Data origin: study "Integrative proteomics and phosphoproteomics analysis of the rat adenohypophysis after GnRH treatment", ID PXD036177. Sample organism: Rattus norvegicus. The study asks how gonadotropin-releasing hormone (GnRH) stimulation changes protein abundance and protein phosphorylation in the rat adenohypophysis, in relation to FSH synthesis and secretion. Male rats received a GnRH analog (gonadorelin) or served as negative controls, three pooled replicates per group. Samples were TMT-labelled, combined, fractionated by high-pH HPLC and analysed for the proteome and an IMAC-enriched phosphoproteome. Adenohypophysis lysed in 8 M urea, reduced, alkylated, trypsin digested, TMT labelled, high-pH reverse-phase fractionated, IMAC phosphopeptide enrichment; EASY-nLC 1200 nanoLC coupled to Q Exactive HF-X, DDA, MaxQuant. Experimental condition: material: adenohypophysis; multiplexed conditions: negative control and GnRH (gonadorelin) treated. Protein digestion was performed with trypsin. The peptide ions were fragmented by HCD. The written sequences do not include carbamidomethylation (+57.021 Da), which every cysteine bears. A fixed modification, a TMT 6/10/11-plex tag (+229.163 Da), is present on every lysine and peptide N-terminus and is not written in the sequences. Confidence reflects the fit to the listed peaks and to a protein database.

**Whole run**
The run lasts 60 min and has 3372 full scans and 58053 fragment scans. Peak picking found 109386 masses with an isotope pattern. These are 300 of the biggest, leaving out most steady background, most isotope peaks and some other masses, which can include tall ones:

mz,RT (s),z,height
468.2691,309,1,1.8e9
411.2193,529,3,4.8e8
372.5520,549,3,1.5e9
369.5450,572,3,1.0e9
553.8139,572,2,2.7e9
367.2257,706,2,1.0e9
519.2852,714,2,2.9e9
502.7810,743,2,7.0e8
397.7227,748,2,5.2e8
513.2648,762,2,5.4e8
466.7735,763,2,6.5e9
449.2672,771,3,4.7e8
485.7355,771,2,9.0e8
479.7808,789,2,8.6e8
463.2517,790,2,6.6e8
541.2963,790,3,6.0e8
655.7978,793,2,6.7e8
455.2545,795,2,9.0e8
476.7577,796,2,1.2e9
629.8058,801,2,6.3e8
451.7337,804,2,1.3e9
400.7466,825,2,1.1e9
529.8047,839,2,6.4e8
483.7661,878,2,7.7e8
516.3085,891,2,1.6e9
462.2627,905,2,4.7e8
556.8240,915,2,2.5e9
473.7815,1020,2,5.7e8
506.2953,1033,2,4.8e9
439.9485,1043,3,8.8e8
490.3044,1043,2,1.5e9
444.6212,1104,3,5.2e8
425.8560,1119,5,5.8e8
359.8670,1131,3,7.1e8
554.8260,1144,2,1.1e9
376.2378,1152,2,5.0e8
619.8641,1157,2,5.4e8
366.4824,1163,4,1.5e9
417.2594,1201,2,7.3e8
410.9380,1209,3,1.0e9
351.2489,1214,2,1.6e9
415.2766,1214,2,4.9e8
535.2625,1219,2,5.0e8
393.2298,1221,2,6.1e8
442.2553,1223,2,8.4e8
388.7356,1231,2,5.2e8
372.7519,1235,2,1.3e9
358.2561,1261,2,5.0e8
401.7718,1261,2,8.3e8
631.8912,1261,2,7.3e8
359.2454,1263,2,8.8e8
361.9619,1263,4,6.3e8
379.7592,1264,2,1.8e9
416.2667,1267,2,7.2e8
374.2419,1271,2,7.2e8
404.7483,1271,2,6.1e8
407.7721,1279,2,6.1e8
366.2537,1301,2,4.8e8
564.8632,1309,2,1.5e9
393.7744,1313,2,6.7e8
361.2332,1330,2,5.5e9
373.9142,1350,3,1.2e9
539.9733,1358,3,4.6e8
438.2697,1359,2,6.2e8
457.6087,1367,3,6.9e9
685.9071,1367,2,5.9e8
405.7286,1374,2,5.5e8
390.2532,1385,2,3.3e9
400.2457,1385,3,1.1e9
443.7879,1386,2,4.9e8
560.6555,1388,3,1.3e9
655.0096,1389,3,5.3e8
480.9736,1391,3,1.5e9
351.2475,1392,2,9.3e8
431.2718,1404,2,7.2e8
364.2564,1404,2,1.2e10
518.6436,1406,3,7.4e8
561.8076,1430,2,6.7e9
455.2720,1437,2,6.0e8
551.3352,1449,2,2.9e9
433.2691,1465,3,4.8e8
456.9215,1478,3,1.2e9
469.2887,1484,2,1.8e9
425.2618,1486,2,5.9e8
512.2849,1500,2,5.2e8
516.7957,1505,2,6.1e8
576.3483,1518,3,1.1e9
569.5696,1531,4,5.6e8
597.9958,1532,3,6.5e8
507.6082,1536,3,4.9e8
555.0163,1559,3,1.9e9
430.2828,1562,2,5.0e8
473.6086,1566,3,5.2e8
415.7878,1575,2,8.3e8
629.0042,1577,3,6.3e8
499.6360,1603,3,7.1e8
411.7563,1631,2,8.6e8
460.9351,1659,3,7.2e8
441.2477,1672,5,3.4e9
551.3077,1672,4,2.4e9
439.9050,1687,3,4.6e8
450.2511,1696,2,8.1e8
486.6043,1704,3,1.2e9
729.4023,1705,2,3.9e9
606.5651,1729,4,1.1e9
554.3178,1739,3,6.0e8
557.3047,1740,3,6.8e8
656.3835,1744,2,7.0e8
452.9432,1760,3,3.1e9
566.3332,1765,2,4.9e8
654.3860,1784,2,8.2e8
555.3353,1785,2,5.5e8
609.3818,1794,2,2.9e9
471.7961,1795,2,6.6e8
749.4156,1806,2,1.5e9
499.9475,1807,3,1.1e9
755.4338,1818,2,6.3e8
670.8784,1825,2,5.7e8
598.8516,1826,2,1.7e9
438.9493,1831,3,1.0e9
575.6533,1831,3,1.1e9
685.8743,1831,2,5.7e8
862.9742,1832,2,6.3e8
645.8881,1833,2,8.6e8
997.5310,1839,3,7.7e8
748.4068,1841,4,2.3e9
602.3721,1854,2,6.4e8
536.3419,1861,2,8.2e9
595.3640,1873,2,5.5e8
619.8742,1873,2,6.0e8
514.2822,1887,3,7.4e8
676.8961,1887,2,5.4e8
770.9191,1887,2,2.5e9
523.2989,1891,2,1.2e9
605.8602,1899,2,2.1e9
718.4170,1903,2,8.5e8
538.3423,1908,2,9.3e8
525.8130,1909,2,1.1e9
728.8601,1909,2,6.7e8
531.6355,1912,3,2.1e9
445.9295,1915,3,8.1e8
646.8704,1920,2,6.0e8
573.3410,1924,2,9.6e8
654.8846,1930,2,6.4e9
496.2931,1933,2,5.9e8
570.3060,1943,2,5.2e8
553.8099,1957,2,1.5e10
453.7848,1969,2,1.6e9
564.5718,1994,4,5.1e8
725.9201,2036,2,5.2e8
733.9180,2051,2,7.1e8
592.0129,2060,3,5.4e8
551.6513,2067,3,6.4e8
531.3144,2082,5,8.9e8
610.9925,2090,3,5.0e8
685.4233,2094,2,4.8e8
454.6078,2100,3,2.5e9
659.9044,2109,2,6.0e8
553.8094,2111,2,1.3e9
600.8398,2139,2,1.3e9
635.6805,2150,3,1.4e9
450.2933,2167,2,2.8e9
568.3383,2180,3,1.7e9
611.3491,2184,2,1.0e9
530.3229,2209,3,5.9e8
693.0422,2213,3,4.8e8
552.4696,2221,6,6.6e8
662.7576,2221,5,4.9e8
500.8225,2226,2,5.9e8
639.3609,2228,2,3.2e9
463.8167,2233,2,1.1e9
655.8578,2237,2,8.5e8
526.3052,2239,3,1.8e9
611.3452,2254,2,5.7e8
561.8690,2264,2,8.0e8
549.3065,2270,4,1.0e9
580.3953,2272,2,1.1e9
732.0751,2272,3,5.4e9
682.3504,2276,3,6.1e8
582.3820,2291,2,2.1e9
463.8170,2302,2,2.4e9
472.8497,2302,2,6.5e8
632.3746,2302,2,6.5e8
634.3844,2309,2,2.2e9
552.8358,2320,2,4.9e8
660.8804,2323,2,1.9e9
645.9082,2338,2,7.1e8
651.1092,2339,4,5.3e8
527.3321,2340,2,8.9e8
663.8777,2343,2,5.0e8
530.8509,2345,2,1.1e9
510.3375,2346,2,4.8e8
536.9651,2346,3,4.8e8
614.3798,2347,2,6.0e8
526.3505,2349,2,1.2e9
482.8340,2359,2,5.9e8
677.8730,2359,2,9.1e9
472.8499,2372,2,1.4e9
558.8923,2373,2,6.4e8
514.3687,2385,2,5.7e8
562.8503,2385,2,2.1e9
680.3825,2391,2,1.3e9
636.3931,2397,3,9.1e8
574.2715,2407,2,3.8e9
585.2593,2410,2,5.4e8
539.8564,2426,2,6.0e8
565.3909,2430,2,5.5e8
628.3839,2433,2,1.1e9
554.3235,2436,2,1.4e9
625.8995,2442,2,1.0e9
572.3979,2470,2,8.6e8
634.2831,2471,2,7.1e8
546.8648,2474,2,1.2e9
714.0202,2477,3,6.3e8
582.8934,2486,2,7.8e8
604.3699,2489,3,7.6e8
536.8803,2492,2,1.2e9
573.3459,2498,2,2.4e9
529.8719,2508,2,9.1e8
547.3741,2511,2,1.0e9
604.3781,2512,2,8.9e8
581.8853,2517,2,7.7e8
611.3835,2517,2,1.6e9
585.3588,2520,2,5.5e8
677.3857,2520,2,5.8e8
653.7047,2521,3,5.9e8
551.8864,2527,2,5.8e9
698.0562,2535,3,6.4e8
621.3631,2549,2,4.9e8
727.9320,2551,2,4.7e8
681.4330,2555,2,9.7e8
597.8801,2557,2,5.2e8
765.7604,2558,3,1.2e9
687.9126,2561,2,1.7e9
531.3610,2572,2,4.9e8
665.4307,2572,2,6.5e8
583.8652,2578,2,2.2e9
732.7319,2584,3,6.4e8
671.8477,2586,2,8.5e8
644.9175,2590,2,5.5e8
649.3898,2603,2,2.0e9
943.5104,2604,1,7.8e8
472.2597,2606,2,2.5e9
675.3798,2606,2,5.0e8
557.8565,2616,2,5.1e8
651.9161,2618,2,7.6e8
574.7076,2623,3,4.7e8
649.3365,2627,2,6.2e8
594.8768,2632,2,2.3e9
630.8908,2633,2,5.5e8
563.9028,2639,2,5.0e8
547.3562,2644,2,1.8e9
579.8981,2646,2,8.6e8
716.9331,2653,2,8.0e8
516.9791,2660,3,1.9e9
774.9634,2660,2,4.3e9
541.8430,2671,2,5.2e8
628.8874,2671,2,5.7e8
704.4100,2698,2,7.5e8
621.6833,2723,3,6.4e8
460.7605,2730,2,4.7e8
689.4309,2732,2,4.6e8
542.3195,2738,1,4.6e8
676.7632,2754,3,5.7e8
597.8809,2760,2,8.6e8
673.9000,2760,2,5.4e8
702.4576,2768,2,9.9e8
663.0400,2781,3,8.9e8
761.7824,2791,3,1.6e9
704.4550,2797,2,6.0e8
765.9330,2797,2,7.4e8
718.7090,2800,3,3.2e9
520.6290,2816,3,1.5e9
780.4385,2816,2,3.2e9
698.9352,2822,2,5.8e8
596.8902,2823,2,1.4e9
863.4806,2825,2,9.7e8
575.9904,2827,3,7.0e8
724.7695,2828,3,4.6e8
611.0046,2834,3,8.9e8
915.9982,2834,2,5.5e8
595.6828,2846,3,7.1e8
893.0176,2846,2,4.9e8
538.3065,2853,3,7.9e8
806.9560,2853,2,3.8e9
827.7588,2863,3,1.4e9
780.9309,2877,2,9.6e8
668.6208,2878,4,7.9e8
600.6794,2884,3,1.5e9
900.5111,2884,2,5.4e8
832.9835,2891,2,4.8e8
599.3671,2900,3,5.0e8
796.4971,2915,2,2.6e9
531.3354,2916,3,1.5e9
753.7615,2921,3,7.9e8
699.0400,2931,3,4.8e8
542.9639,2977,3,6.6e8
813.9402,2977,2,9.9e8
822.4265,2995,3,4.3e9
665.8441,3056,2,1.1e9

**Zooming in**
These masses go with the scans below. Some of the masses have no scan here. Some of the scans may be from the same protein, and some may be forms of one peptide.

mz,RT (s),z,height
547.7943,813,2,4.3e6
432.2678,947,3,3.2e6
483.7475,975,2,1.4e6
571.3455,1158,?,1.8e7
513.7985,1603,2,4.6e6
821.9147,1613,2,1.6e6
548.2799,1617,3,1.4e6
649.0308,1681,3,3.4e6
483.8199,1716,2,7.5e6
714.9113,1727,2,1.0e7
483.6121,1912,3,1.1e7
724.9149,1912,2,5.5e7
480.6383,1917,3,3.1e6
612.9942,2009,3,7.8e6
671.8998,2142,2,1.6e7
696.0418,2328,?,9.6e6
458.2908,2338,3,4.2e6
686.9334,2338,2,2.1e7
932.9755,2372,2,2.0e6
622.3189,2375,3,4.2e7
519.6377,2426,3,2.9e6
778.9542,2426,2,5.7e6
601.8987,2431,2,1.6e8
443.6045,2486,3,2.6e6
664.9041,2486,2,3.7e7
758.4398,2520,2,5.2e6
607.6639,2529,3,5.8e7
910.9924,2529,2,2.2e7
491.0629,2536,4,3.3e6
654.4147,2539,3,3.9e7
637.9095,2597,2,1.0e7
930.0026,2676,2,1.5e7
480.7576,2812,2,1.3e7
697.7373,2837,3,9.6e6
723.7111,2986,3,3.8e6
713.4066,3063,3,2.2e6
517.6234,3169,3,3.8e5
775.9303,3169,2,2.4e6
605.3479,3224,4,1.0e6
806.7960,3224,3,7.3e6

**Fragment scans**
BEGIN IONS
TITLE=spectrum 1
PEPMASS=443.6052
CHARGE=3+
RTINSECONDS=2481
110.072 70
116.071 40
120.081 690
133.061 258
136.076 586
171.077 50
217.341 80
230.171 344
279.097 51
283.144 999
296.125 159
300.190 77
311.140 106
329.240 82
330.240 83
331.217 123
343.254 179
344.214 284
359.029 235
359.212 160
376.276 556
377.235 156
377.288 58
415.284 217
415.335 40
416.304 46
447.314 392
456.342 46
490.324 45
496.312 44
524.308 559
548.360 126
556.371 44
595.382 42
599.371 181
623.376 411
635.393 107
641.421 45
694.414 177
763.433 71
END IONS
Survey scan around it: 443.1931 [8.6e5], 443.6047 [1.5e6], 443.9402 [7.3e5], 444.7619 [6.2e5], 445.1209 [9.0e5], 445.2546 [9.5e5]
What it could be:
1. FFVASTAK, 0.99
Peak assignments:
376.276 y1
447.314 y2
548.360 y3
635.393 y4
524.308 b2
623.376 b3
694.414 b4
763.433 b5-18
496.312 a2
595.382 a3
120.081 F immonium
230.171 tag ion

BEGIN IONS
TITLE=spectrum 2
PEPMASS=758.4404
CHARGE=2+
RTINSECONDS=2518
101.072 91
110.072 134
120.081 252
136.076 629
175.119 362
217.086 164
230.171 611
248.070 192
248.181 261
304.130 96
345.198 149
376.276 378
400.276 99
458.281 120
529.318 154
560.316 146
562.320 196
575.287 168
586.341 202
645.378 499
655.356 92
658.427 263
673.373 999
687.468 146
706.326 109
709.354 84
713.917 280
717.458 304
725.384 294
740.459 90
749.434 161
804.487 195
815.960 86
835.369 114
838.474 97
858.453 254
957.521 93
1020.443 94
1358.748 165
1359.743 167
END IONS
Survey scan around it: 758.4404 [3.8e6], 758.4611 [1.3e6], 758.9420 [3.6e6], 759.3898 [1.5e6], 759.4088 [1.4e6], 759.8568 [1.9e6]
What it could be:
1. GLSQQDVISALR, 0.90
Peak assignments:
175.119 y1
658.427 y6
400.276 b2
858.453 b6
957.521 b7
749.434 prec-18^2
101.072 Q immonium
230.171 tag ion

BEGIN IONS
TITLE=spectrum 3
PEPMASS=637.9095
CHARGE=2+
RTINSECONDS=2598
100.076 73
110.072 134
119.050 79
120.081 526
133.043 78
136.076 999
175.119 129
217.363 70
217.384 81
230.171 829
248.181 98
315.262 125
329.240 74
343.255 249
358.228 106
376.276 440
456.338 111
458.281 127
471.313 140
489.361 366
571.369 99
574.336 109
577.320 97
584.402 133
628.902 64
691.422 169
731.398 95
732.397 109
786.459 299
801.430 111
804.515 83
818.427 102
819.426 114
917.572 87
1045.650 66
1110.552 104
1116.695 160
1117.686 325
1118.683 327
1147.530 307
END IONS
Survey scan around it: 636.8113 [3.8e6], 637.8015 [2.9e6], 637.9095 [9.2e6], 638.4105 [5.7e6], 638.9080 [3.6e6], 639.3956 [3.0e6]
What it could be:
1. GALLSDLK, 0.99
Peak assignments:
376.276 y1
489.361 y2
691.422 y4
804.515 y5
358.228 b2
471.313 b3
584.402 b4
786.459 b6
628.902 prec-18^2
230.171 tag ion

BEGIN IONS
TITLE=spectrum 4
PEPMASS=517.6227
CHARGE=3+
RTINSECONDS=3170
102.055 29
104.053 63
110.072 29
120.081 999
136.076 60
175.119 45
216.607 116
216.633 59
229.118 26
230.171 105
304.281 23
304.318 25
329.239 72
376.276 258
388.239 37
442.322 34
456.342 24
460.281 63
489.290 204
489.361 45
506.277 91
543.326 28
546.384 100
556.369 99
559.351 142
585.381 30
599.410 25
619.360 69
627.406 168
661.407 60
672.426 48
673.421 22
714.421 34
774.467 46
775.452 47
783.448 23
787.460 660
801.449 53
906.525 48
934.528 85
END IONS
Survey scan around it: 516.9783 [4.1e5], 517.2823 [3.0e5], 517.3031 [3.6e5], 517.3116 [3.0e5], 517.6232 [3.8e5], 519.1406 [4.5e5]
What it could be:
1. LLEESMLSLMR, 0.90
Peak assignments:
175.119 y1
506.277 y4
619.360 y5
456.342 b2
585.381 b3
714.421 b4
801.449 b5
783.448 b5-18
102.055 E immonium
104.053 M immonium
230.171 tag ion
Likely also present: VINAFNDGLK/3 at m/z 516.98, with y1 376.276, b2 442.322, y2 489.361, y3 546.384, b3 556.369, b4 627.406, y4 661.407, b5 774.467, y5 775.452

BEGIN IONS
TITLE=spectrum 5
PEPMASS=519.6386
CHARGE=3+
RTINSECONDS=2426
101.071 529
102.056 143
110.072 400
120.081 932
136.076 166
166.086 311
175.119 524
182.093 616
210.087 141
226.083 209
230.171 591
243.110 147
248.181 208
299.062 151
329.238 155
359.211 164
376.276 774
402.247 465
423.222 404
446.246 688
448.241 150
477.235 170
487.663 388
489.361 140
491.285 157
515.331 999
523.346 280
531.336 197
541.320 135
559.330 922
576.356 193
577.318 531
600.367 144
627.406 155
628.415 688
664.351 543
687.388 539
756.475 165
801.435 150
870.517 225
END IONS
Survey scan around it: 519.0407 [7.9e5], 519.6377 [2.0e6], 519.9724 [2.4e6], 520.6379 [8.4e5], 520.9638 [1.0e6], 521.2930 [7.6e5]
What it could be:
1. ESLQNQLINIR, 0.99
Peak assignments:
175.119 y1
402.247 y3
515.331 y4
628.415 y5
756.475 y6
870.517 y7
359.211 b1
446.246 b2
559.330 b3
687.388 b4
801.435 b5
541.320 b3-18
531.336 a3
243.110 internal QN
101.071 Q immonium
102.056 E immonium
230.171 tag ion

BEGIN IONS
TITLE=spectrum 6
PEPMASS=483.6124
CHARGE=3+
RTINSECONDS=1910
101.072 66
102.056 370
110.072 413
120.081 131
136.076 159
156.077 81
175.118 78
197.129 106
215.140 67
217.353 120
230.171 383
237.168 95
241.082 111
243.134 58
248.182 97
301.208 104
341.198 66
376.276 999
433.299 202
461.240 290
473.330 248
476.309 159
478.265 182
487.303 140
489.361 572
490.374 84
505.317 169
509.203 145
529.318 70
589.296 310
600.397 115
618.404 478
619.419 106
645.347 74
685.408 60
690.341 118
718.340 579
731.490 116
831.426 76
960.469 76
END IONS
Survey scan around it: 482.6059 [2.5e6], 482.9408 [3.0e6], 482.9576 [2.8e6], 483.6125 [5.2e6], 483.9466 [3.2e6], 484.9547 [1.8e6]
What it could be:
1. ACQELELK, 0.99
Peak assignments:
376.276 y1
489.361 y2
618.404 y3
731.490 y4
301.208 b1
461.240 b2
589.296 b3
718.340 b4
831.426 b5
960.469 b6
600.397 y3-18
215.140 internal EL-28
243.134 internal EL
101.072 Q immonium
102.056 E immonium
230.171 tag ion

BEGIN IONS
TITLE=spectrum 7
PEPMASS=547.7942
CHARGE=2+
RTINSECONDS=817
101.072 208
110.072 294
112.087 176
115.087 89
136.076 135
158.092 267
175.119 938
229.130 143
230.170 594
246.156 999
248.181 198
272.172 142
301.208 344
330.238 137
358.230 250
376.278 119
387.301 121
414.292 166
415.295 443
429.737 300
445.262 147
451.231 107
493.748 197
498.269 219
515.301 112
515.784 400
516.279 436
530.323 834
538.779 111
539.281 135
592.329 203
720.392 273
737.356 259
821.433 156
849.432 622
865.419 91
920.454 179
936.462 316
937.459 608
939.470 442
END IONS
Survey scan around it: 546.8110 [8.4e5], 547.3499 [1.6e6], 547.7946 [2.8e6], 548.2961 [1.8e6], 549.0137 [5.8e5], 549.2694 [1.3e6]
What it could be:
1. QSFQEAR, 0.99
Peak assignments:
175.119 y1
246.156 y2
737.356 y6
358.230 b1
445.262 b2
592.329 b3
720.392 b4
849.432 b5
158.092 y1-17
229.130 y2-17
330.238 a1
821.433 a5
539.281 prec-17^2
101.072 Q immonium
112.087 R-17 immonium
230.170 tag ion

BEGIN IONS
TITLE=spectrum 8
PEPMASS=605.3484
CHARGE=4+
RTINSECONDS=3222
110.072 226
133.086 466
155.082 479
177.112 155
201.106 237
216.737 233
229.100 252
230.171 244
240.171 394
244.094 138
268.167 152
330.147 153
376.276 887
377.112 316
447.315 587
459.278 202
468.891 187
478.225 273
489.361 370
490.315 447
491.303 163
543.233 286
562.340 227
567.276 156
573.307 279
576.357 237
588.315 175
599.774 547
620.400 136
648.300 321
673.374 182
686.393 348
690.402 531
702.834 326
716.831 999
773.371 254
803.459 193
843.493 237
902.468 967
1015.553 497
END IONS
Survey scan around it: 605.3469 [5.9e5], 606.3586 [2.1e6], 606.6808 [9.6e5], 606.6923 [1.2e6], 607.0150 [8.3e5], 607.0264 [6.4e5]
What it could be:
1. SLSNATIINEEVLNAMLK, 0.60
Peak assignments:
376.276 y1
489.361 y2
620.400 y3
803.459 b6
230.171 tag ion

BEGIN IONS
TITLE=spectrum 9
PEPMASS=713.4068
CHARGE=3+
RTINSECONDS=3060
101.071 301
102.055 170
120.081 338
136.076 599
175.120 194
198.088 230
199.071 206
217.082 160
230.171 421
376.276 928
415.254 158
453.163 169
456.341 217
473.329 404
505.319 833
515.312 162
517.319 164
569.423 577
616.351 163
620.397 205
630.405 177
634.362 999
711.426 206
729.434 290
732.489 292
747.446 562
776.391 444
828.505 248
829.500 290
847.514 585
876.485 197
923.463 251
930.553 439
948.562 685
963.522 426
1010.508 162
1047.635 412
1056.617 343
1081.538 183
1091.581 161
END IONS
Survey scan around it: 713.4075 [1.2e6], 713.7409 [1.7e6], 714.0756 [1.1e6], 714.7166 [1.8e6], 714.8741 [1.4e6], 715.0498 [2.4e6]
What it could be:
1. LLLYDTVQSELEEK, 0.99
Peak assignments:
376.276 y1
505.319 y2
634.362 y3
747.446 y4
876.485 y5
963.522 y6
1091.581 y7
456.341 b2
569.423 b3
732.489 b4
847.514 b5
948.562 b6
1047.635 b7
616.351 y3-18
729.434 y4-18
776.391 y11-18^2
829.500 b5-18
930.553 b6-18
199.071 internal DT-18
217.082 internal DT
101.071 Q immonium
102.055 E immonium
136.076 Y immonium
230.171 tag ion

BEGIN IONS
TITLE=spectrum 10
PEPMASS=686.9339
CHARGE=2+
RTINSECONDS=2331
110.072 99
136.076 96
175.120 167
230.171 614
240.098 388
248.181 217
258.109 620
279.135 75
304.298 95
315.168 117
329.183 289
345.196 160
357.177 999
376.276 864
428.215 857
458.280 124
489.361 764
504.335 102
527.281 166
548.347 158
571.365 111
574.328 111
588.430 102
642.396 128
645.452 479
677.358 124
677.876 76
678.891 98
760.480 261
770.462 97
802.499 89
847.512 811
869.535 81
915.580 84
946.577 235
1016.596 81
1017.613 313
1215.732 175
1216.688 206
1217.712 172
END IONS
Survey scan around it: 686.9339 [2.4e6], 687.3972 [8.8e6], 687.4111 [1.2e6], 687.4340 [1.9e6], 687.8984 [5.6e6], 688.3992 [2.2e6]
What it could be:
1. DILAQVQK, 0.99
Peak assignments:
376.276 y1
504.335 y2
802.499 y5
915.580 y6
345.196 b1
458.280 b2
571.365 b3
642.396 b4
770.462 b5
869.535 b6
230.171 tag ion

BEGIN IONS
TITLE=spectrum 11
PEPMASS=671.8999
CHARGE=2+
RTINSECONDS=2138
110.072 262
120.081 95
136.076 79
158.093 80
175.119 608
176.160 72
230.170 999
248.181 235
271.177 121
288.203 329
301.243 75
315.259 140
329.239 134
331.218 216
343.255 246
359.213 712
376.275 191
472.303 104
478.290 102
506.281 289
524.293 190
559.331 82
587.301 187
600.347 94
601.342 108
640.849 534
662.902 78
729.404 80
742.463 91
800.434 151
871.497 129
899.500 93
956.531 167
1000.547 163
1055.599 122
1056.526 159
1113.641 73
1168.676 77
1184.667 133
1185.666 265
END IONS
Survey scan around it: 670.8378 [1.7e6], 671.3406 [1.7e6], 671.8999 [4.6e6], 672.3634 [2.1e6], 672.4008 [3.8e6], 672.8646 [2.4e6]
What it could be:
1. LEEQAVGVIR, 0.99
Peak assignments:
175.119 y1
288.203 y2
742.463 y7
871.497 y8
1000.547 y9
343.255 b1
472.303 b2
601.342 b3
729.404 b4
800.434 b5
899.500 b6
956.531 b7
1055.599 b8
1168.676 b9
158.093 y1-17
271.177 y2-17
315.259 a1
662.902 prec-18^2
230.170 tag ion

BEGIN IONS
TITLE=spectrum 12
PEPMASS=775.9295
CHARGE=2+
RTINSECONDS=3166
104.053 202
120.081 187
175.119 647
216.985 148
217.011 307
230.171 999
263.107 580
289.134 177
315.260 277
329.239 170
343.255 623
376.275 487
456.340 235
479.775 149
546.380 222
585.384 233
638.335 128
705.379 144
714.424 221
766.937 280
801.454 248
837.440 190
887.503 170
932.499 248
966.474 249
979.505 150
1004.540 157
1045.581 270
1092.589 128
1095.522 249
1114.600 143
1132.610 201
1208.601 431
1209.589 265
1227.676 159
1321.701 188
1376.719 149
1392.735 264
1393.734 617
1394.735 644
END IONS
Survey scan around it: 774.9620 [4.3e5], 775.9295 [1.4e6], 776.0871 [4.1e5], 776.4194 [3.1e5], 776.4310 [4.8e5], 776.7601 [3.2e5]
Same neutral mass as scan 4, at another charge and at about the same time. Shared peaks include scan 4's b2, b3, b4, b5 and y1.
What it could be:
1. LLEESMLSLMR, 0.99
Peak assignments:
175.119 y1
837.440 y7
966.474 y8
1095.522 y9
1208.601 y10
343.255 b1
456.340 b2
585.384 b3
714.424 b4
801.454 b5
932.499 b6
1045.581 b7
1132.610 b8
1376.719 b10
289.134 y2-17
1114.600 b8-18
1227.676 b9-18
315.260 a1
104.053 M immonium
230.171 tag ion

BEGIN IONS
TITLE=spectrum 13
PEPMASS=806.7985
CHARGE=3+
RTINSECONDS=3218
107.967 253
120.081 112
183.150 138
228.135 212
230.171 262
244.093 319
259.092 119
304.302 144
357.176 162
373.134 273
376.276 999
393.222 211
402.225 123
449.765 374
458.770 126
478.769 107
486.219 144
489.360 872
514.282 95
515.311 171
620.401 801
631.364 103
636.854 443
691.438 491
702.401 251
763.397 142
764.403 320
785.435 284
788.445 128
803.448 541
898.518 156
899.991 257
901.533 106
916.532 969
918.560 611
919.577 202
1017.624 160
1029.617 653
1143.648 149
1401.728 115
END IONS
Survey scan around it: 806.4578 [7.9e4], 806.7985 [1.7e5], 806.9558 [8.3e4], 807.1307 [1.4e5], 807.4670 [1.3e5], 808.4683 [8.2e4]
What it could be:
1. SLSNATIINEEVLNAMLK, 0.99
Peak assignments:
376.276 y1
489.360 y2
620.401 y3
691.438 y4
918.560 y6
1017.624 y7
631.364 b4
702.401 b5
803.448 b6
916.532 b7
1029.617 b8
1143.648 b9
901.533 y6-17
785.435 b6-18
898.518 b7-18
228.135 internal IN
244.093 internal NE
259.092 internal EE
357.176 internal INE
373.134 internal NEE
486.219 internal INEE
230.171 tag ion

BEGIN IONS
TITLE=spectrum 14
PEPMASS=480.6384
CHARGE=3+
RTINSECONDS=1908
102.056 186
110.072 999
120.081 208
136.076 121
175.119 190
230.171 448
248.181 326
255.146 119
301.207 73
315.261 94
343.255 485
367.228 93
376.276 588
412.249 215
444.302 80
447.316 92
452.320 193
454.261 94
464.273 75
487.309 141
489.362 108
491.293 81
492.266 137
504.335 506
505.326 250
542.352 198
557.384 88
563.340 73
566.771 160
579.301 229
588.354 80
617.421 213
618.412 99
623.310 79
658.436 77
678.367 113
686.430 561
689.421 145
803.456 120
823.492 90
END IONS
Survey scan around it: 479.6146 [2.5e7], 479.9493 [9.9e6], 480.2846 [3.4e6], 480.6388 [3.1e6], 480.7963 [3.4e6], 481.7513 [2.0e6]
What it could be:
1. LTLEHIQK, 0.99
Peak assignments:
376.276 y1
504.335 y2
617.421 y3
343.255 b1
444.302 b2
557.384 b3
686.430 b4
823.492 b5
412.249 b5^2
487.309 y2-17
315.261 a1
658.436 a4
102.056 E immonium
110.072 H immonium
230.171 tag ion

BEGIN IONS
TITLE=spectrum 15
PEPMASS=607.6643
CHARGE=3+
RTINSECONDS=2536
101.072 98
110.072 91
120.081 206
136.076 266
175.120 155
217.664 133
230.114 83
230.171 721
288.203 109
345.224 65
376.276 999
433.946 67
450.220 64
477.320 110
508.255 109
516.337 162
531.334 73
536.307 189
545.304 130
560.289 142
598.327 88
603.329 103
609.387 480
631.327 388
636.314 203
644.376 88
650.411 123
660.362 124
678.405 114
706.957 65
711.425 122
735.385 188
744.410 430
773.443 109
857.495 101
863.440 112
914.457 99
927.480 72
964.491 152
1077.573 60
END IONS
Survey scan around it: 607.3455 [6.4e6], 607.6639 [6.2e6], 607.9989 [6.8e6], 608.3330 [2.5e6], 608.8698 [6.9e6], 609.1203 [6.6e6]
What it could be:
1. DNTALLTQVQTTMR, 0.99
Peak assignments:
175.120 y1
508.255 y4
636.314 y5
735.385 y6
863.440 y7
964.491 y8
1077.573 y9
560.289 b3
631.327 b4
744.410 b5
857.495 b6
603.329 a4
101.072 Q immonium
230.171 tag ion

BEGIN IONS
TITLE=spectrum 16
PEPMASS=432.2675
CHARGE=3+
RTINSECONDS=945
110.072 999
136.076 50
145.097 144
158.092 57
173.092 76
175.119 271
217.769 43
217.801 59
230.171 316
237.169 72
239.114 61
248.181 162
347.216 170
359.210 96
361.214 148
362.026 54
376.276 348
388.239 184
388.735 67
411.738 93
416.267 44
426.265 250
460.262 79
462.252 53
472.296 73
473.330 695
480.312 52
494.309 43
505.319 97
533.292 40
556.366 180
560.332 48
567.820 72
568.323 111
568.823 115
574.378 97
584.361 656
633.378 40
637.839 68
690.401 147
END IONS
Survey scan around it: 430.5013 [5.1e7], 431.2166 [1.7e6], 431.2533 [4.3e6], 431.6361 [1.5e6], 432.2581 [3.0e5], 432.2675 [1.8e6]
What it could be:
1. GTPVHTPK, 0.99
Peak assignments:
376.276 y1
473.330 y2
237.169 y2^2
574.378 y3
388.239 b2
584.361 b4
361.214 b5^2
411.738 b6^2
460.262 b7^2
556.366 y3-18
347.216 y4-18^2
426.265 prec-18^3
239.114 internal HT
110.072 H immonium
230.171 tag ion

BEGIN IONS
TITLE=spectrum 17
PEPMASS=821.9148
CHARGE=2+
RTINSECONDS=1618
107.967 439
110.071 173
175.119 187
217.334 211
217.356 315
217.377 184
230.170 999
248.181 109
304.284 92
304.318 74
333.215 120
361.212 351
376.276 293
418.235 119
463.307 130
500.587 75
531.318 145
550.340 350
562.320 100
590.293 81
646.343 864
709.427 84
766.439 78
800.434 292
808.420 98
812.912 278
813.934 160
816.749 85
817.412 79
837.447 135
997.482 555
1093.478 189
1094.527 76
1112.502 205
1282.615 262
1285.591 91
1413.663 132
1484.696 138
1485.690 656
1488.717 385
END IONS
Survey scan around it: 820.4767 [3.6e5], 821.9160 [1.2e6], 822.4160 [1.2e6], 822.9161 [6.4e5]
What it could be:
1. MGLDCGTESSK, 0.99
Peak assignments:
376.276 y1
463.307 y2
550.340 y3
837.447 y6
997.482 y7
1112.502 y8
1282.615 y10
361.212 b1
418.235 b2
531.318 b3
646.343 b4
1093.478 b8
333.215 a1
812.912 prec-18^2
230.170 tag ion

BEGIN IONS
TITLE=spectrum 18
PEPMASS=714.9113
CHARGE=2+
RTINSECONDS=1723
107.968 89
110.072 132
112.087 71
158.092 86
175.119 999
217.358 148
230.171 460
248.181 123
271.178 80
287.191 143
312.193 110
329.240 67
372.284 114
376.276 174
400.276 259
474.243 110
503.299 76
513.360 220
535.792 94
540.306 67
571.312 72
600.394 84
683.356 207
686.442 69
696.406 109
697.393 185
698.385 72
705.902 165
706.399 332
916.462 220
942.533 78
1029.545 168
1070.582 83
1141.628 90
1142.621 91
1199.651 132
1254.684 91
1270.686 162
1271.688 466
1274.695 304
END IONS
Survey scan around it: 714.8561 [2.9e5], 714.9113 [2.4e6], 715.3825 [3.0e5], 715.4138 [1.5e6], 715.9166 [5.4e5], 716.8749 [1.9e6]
What it could be:
1. GLLSNNNQALR, 0.99
Peak assignments:
175.119 y1
916.462 y8
1029.545 y9
1142.621 y10
287.191 b1
400.276 b2
513.360 b3
600.394 b4
942.533 b7
1070.582 b8
1141.628 b9
158.092 y1-17
271.178 y2-17
372.284 a2
705.902 prec-18^2
706.399 prec-17^2
112.087 R-17 immonium
230.171 tag ion

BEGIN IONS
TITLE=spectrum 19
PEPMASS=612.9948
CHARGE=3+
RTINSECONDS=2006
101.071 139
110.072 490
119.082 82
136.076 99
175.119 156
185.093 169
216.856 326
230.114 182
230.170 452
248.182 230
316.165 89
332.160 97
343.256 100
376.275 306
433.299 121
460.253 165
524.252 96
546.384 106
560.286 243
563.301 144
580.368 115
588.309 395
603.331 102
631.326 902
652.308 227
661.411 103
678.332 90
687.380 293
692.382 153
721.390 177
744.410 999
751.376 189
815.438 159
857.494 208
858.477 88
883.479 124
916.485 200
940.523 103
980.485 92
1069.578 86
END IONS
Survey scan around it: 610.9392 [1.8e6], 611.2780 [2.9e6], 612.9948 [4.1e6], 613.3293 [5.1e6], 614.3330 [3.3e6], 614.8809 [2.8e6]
Against scan 15, the neutral mass is about 15.99 Da heavier. Shared peaks include that scan's b3, b4, b5, b6 and y1. Moved by the same mass: that scan's y4 to 524.252, y5 to 652.308, y6 to 751.376, y8 to 980.485.
What it could be:
1. DNTALLTQVQTTM(+15.99)R, 0.99
Peak assignments:
175.119 y1
524.252 y4
652.308 y5
751.376 y6
980.485 y8
460.253 y12^3
560.286 b3
631.326 b4
744.410 b5
857.494 b6
588.309 y5-64
687.380 y6-64
815.438 y7-64
916.485 y8-64
940.523 b7-18
1069.578 b8-17
603.331 a4
101.071 Q immonium
230.170 tag ion

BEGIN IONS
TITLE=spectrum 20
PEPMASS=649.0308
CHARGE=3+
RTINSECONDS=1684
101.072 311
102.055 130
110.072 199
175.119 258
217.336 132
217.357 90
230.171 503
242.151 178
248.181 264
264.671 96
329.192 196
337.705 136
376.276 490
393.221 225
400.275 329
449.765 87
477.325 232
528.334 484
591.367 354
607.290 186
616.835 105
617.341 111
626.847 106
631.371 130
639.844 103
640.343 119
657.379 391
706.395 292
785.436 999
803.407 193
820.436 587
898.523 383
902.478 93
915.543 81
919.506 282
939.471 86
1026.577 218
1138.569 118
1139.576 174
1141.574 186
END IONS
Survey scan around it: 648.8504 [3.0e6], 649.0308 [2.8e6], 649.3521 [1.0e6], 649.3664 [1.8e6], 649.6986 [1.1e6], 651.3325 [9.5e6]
What it could be:
1. AVQEQLQVNDNTK, 0.99
Peak assignments:
376.276 y1
477.325 y2
591.367 y3
706.395 y4
820.436 y5
919.506 y6
400.275 b2
528.334 b3
657.379 b4
785.436 b5
898.523 b6
1026.577 b7
803.407 y5-17
902.478 y6-17
242.151 internal QL
101.072 Q immonium
102.055 E immonium
230.171 tag ion

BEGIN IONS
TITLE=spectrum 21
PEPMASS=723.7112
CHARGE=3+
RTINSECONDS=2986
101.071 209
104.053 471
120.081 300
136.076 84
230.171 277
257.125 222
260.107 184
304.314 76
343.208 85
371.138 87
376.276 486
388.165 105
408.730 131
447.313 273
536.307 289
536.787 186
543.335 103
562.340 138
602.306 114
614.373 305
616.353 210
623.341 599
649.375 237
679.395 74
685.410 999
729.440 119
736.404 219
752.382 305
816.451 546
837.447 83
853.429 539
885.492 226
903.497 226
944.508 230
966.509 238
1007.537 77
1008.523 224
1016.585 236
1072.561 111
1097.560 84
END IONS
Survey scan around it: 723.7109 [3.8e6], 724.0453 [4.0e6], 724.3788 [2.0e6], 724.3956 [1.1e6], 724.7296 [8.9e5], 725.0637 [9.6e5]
What it could be:
1. EIAAAMQQMLTESCK, 0.99
Peak assignments:
376.276 y1
536.307 y2
623.341 y3
752.382 y4
853.429 y5
966.509 y6
1097.560 y7
543.335 b3
614.373 b4
685.410 b5
816.451 b6
944.508 b7
1072.561 b8
257.125 internal QQ
260.107 internal MQ
388.165 internal MQQ
101.071 Q immonium
104.053 M immonium
230.171 tag ion

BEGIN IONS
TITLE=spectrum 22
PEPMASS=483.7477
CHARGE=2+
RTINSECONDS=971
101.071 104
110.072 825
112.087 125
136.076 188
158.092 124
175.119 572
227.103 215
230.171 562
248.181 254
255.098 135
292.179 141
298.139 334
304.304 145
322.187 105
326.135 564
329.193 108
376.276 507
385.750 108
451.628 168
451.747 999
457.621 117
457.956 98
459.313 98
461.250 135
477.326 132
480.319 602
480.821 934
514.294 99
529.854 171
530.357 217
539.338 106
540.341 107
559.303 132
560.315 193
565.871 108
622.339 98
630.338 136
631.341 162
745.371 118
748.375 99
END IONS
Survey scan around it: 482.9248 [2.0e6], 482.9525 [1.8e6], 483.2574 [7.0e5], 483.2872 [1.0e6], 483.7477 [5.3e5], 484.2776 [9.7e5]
What it could be: unassigned

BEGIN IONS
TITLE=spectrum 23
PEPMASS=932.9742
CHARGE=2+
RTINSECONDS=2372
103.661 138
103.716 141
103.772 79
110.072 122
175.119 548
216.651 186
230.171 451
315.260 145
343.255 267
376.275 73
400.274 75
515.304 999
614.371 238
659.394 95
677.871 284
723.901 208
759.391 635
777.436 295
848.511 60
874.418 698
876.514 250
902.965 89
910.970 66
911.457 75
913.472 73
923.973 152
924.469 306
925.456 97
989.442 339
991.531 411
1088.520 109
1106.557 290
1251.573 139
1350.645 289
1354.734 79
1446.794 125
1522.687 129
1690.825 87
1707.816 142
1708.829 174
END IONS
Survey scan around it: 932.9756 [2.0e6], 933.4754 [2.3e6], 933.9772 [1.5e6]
What it could be:
1. LGDVYVN(+0.98)DAFGTAHR, 0.99
Peak assignments:
175.119 y1
759.391 y7
874.418 y8
989.442 y9
1088.520 y10
1251.573 y11
1350.645 y12
1522.687 y14
343.255 b1
400.274 b2
515.304 b3
614.371 b4
777.436 b5
991.531 b7
1106.557 b8
1690.825 b14
315.260 a1
923.973 prec-18^2
924.469 prec-17^2
110.072 H immonium
230.171 tag ion

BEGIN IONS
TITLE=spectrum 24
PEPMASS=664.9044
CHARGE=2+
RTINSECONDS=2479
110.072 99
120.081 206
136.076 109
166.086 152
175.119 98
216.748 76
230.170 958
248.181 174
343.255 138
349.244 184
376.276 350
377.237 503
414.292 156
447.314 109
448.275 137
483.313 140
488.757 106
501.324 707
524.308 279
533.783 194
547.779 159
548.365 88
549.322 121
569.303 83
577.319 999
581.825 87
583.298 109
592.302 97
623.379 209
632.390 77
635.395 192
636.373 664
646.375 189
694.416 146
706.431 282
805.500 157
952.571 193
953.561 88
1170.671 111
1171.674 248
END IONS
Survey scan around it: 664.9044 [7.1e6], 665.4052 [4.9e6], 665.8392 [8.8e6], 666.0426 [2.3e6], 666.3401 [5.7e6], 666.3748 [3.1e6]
Same neutral mass as scan 1, in a different charge state and at about the same time. The peaks in common include that scan's b2, b3, b4, y1, y2, y3 and y4.
What it could be:
1. FFVASTAK, 0.99
Peak assignments:
376.276 y1
447.314 y2
548.365 y3
635.395 y4
706.431 y5
805.500 y6
952.571 y7
377.237 b1
524.308 b2
623.379 b3
694.416 b4
349.244 a1
120.081 F immonium
230.170 tag ion

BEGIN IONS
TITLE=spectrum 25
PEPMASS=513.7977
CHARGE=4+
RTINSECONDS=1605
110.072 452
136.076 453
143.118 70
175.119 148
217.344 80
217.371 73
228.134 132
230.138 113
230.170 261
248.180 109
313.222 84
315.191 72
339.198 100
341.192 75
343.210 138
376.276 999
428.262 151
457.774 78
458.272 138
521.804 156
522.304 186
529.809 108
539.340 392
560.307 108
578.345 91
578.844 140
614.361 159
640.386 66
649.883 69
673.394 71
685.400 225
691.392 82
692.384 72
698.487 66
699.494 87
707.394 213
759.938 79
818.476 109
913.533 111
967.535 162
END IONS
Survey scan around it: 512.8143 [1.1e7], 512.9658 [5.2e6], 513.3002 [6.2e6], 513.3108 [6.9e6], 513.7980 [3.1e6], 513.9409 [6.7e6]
What it could be: no reliable match

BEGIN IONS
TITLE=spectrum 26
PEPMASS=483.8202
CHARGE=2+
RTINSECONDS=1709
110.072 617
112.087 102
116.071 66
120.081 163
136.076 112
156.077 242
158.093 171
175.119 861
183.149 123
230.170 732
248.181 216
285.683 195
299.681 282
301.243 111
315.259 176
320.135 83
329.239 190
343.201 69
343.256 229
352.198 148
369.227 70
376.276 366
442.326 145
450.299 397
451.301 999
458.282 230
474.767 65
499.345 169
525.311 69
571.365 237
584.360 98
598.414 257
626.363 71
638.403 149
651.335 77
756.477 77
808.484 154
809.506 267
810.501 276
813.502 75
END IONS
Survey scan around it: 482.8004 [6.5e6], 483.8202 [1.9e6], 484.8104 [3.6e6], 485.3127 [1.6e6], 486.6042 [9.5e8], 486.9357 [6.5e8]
What it could be:
1. VGIVPPR, 0.30
Peak assignments:
175.119 y1
369.227 y3
638.403 y6
329.239 b1
499.345 b3
598.414 b4
158.093 y1-17
352.198 y3-17
301.243 a1
112.087 R-17 immonium
230.170 tag ion

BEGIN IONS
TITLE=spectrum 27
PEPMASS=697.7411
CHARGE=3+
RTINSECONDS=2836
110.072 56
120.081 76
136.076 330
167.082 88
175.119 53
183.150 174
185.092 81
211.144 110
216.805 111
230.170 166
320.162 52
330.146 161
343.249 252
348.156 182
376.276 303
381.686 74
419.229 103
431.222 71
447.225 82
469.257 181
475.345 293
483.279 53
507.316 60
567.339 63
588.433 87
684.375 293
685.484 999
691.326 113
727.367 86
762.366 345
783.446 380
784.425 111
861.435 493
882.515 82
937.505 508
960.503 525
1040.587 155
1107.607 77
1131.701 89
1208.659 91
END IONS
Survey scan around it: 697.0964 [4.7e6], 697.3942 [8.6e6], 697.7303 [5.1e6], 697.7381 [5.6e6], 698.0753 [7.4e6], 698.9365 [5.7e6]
What it could be:
1. TCAEAVVPSYVPIVK, 0.90
Peak assignments:
376.276 y1
475.345 y2
588.433 y3
685.484 y4
343.249 y4^2
1131.701 y8
691.326 b4
762.366 b5
861.435 b6
960.503 b7
167.082 internal PS-18
183.150 internal PI-28
185.092 internal PS
211.144 internal PI
330.146 internal PSY-18
348.156 internal PSY
447.225 internal VPSY
136.076 Y immonium
230.170 tag ion

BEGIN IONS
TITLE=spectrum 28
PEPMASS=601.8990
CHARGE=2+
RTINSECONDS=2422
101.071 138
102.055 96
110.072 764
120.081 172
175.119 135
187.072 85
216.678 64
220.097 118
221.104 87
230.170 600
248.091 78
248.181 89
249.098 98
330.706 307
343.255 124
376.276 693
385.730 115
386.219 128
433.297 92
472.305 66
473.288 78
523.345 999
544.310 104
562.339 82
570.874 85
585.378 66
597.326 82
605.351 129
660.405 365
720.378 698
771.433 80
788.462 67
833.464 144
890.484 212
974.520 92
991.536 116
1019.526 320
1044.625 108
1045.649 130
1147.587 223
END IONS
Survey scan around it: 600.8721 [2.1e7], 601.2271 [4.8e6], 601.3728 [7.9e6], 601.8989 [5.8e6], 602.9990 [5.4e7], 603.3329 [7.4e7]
What it could be:
1. LTVNLGK, 0.30
2. LQSVLGK, 0.25
Peak assignments under the best match:
376.276 y1
433.297 y2
343.255 b1
230.170 tag ion

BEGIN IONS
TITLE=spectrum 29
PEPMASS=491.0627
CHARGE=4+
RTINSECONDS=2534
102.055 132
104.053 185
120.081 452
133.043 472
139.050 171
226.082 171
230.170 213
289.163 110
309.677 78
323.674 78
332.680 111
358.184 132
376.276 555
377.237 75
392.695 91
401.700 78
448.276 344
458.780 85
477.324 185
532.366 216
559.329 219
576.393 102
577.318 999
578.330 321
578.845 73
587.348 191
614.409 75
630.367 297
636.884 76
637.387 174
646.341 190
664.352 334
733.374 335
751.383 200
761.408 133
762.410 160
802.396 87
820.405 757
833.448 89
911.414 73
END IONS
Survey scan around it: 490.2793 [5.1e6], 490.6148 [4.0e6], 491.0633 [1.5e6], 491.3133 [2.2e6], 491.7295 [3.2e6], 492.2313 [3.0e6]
What it could be:
1. DKVDVASVIVTK, 0.90
Peak assignments:
376.276 y1
477.324 y2
576.393 y3
458.780 b4^2
587.348 b7^2
636.884 b8^2
230.170 tag ion

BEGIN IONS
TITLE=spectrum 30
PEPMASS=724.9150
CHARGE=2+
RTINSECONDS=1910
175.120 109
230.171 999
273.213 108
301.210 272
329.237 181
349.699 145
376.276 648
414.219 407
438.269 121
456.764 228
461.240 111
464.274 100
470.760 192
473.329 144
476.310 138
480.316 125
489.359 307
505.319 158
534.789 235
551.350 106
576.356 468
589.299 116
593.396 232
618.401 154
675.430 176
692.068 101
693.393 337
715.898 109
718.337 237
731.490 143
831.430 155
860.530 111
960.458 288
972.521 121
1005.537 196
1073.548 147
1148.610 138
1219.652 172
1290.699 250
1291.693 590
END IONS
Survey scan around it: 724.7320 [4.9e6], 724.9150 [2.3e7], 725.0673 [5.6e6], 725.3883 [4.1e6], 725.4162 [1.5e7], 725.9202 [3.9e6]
Same neutral mass as scan 6, in a different charge state and at about the same time. Shared peaks include scan 6's b3, b4, b5, b6, y1, y2, y3 and y4.
What it could be:
1. ACQELELK, 0.99
Peak assignments:
376.276 y1
489.359 y2
618.401 y3
731.490 y4
860.530 y5
1148.610 y7
301.210 b1
461.240 b2
589.299 b3
718.337 b4
831.430 b5
960.458 b6
1073.548 b7
273.213 a1
715.898 prec-18^2
230.171 tag ion

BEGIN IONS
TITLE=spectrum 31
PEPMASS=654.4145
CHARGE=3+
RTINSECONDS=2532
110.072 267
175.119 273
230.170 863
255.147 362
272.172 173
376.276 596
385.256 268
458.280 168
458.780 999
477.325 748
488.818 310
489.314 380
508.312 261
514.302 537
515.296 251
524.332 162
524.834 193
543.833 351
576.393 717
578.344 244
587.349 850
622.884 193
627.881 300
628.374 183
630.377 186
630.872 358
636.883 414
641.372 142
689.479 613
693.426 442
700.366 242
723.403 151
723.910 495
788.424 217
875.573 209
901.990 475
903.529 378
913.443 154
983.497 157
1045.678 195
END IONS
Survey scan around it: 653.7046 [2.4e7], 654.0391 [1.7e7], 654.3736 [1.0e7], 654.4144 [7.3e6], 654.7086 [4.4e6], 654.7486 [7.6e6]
The same neutral mass as scan 29, in a different charge state and at about the same time. The peaks in common include that scan's b4^2, b7^2, b8^2, y1, y2 and y3.
What it could be:
1. DKVDVASVIVTK, 0.99
Peak assignments:
376.276 y1
477.325 y2
576.393 y3
689.479 y4
875.573 y6
1045.678 y8
458.780 b4^2
508.312 b5^2
543.833 b6^2
587.349 b7^2
636.883 b8^2
693.426 b9^2
578.344 b7-18^2
627.881 b8-18^2
628.374 b8-17^2
230.170 tag ion

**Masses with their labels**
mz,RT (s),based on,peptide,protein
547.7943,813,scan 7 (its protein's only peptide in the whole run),QSFQEAR,Ndel1 (rests on one peptide)
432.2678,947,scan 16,GTPVHTPK,Brsk2
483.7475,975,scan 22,unassigned,-
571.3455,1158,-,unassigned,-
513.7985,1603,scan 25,unassigned,-
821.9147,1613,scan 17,MGLDCGTESSK,Pgk1
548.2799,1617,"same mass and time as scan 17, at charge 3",MGLDCGTESSK,Pgk1
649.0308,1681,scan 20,AVQEQLQVNDNTK,Syne3
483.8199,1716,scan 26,VGIVPPR (only a guess),"Plekha6, if the peptide is right"
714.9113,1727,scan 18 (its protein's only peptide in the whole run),GLLSNNNQALR,G3bp1 (rests on one peptide)
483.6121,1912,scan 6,ACQELELK,Suclg2
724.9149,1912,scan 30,ACQELELK,Suclg2
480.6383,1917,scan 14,LTLEHIQK,Brsk2
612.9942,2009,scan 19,DNTALLTQVQTTM(+15.99)R,Dctn2
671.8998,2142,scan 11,LEEQAVGVIR,Syne3
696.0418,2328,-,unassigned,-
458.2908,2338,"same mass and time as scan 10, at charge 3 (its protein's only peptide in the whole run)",DILAQVQK,Cluap1 (rests on one peptide)
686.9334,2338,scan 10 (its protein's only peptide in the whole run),DILAQVQK,Cluap1 (rests on one peptide)
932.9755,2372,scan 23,LGDVYVN(+0.98)DAFGTAHR,Pgk1
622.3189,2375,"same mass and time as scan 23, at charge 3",LGDVYVN(+0.98)DAFGTAHR,Pgk1
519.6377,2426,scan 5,ESLQNQLINIR,Plekha6
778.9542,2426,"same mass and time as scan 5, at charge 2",ESLQNQLINIR,Plekha6
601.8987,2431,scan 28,LTVNLGK (only a guess),-
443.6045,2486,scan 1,FFVASTAK,Suclg2
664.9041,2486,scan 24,FFVASTAK,Suclg2
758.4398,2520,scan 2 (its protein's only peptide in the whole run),GLSQQDVISALR,Ptpn13 (rests on one peptide)
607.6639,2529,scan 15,DNTALLTQVQTTMR,Dctn2
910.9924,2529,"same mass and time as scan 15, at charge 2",DNTALLTQVQTTMR,Dctn2
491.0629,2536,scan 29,DKVDVASVIVTK,Srp54
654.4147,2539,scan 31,DKVDVASVIVTK,Srp54
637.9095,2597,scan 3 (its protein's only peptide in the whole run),GALLSDLK,Nup42 (rests on one peptide)
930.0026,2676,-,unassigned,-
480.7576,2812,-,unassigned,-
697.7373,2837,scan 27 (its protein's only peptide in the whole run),TCAEAVVPSYVPIVK,Cpox (rests on one peptide)
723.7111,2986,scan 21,EIAAAMQQMLTESCK,Lrsam1
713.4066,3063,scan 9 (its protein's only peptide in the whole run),LLLYDTVQSELEEK,Brms1l (rests on one peptide)
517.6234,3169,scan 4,LLEESMLSLMR,Syne3
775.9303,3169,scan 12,LLEESMLSLMR,Syne3
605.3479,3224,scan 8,SLSNATIINEEVLNAMLK (uncertain),"Srp54, if the peptide is right"
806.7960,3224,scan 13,SLSNATIINEEVLNAMLK,Srp54

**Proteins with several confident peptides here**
- Scans 1, 6, 24 and 30: 2 peptides of Succinate--CoA ligase [GDP-forming] subunit beta, mitochondrial (Suclg2, A0A8I6AHY6). These scans cover residues 69-76 and 389-396 of its 442 residues.
- Scans 4, 11, 12 and 20: 3 peptides of Spectrin repeat containing, nuclear envelope family member 3 (Syne3, A0ABK0KWW8). These scans cover residues 22-34, 279-288 and 774-784 of its 1009 residues.
- Scans 13, 29 and 31: 2 peptides of Signal recognition particle subunit SRP54 (Srp54, Q6AYB5). These scans cover residues 16-33 and 238-249 of its 504 residues. Scan 8 may belong here too.
- Scans 14 and 16: 2 peptides of Serine/threonine-protein kinase BRSK2 (Brsk2, D3ZML2). These scans cover residues 260-267 and 447-454 of its 735 residues.
- Scans 17 and 23: 2 peptides of Phosphoglycerate kinase 1 (Pgk1, P16617). These scans cover residues 157-171 and 312-322 of its 417 residues.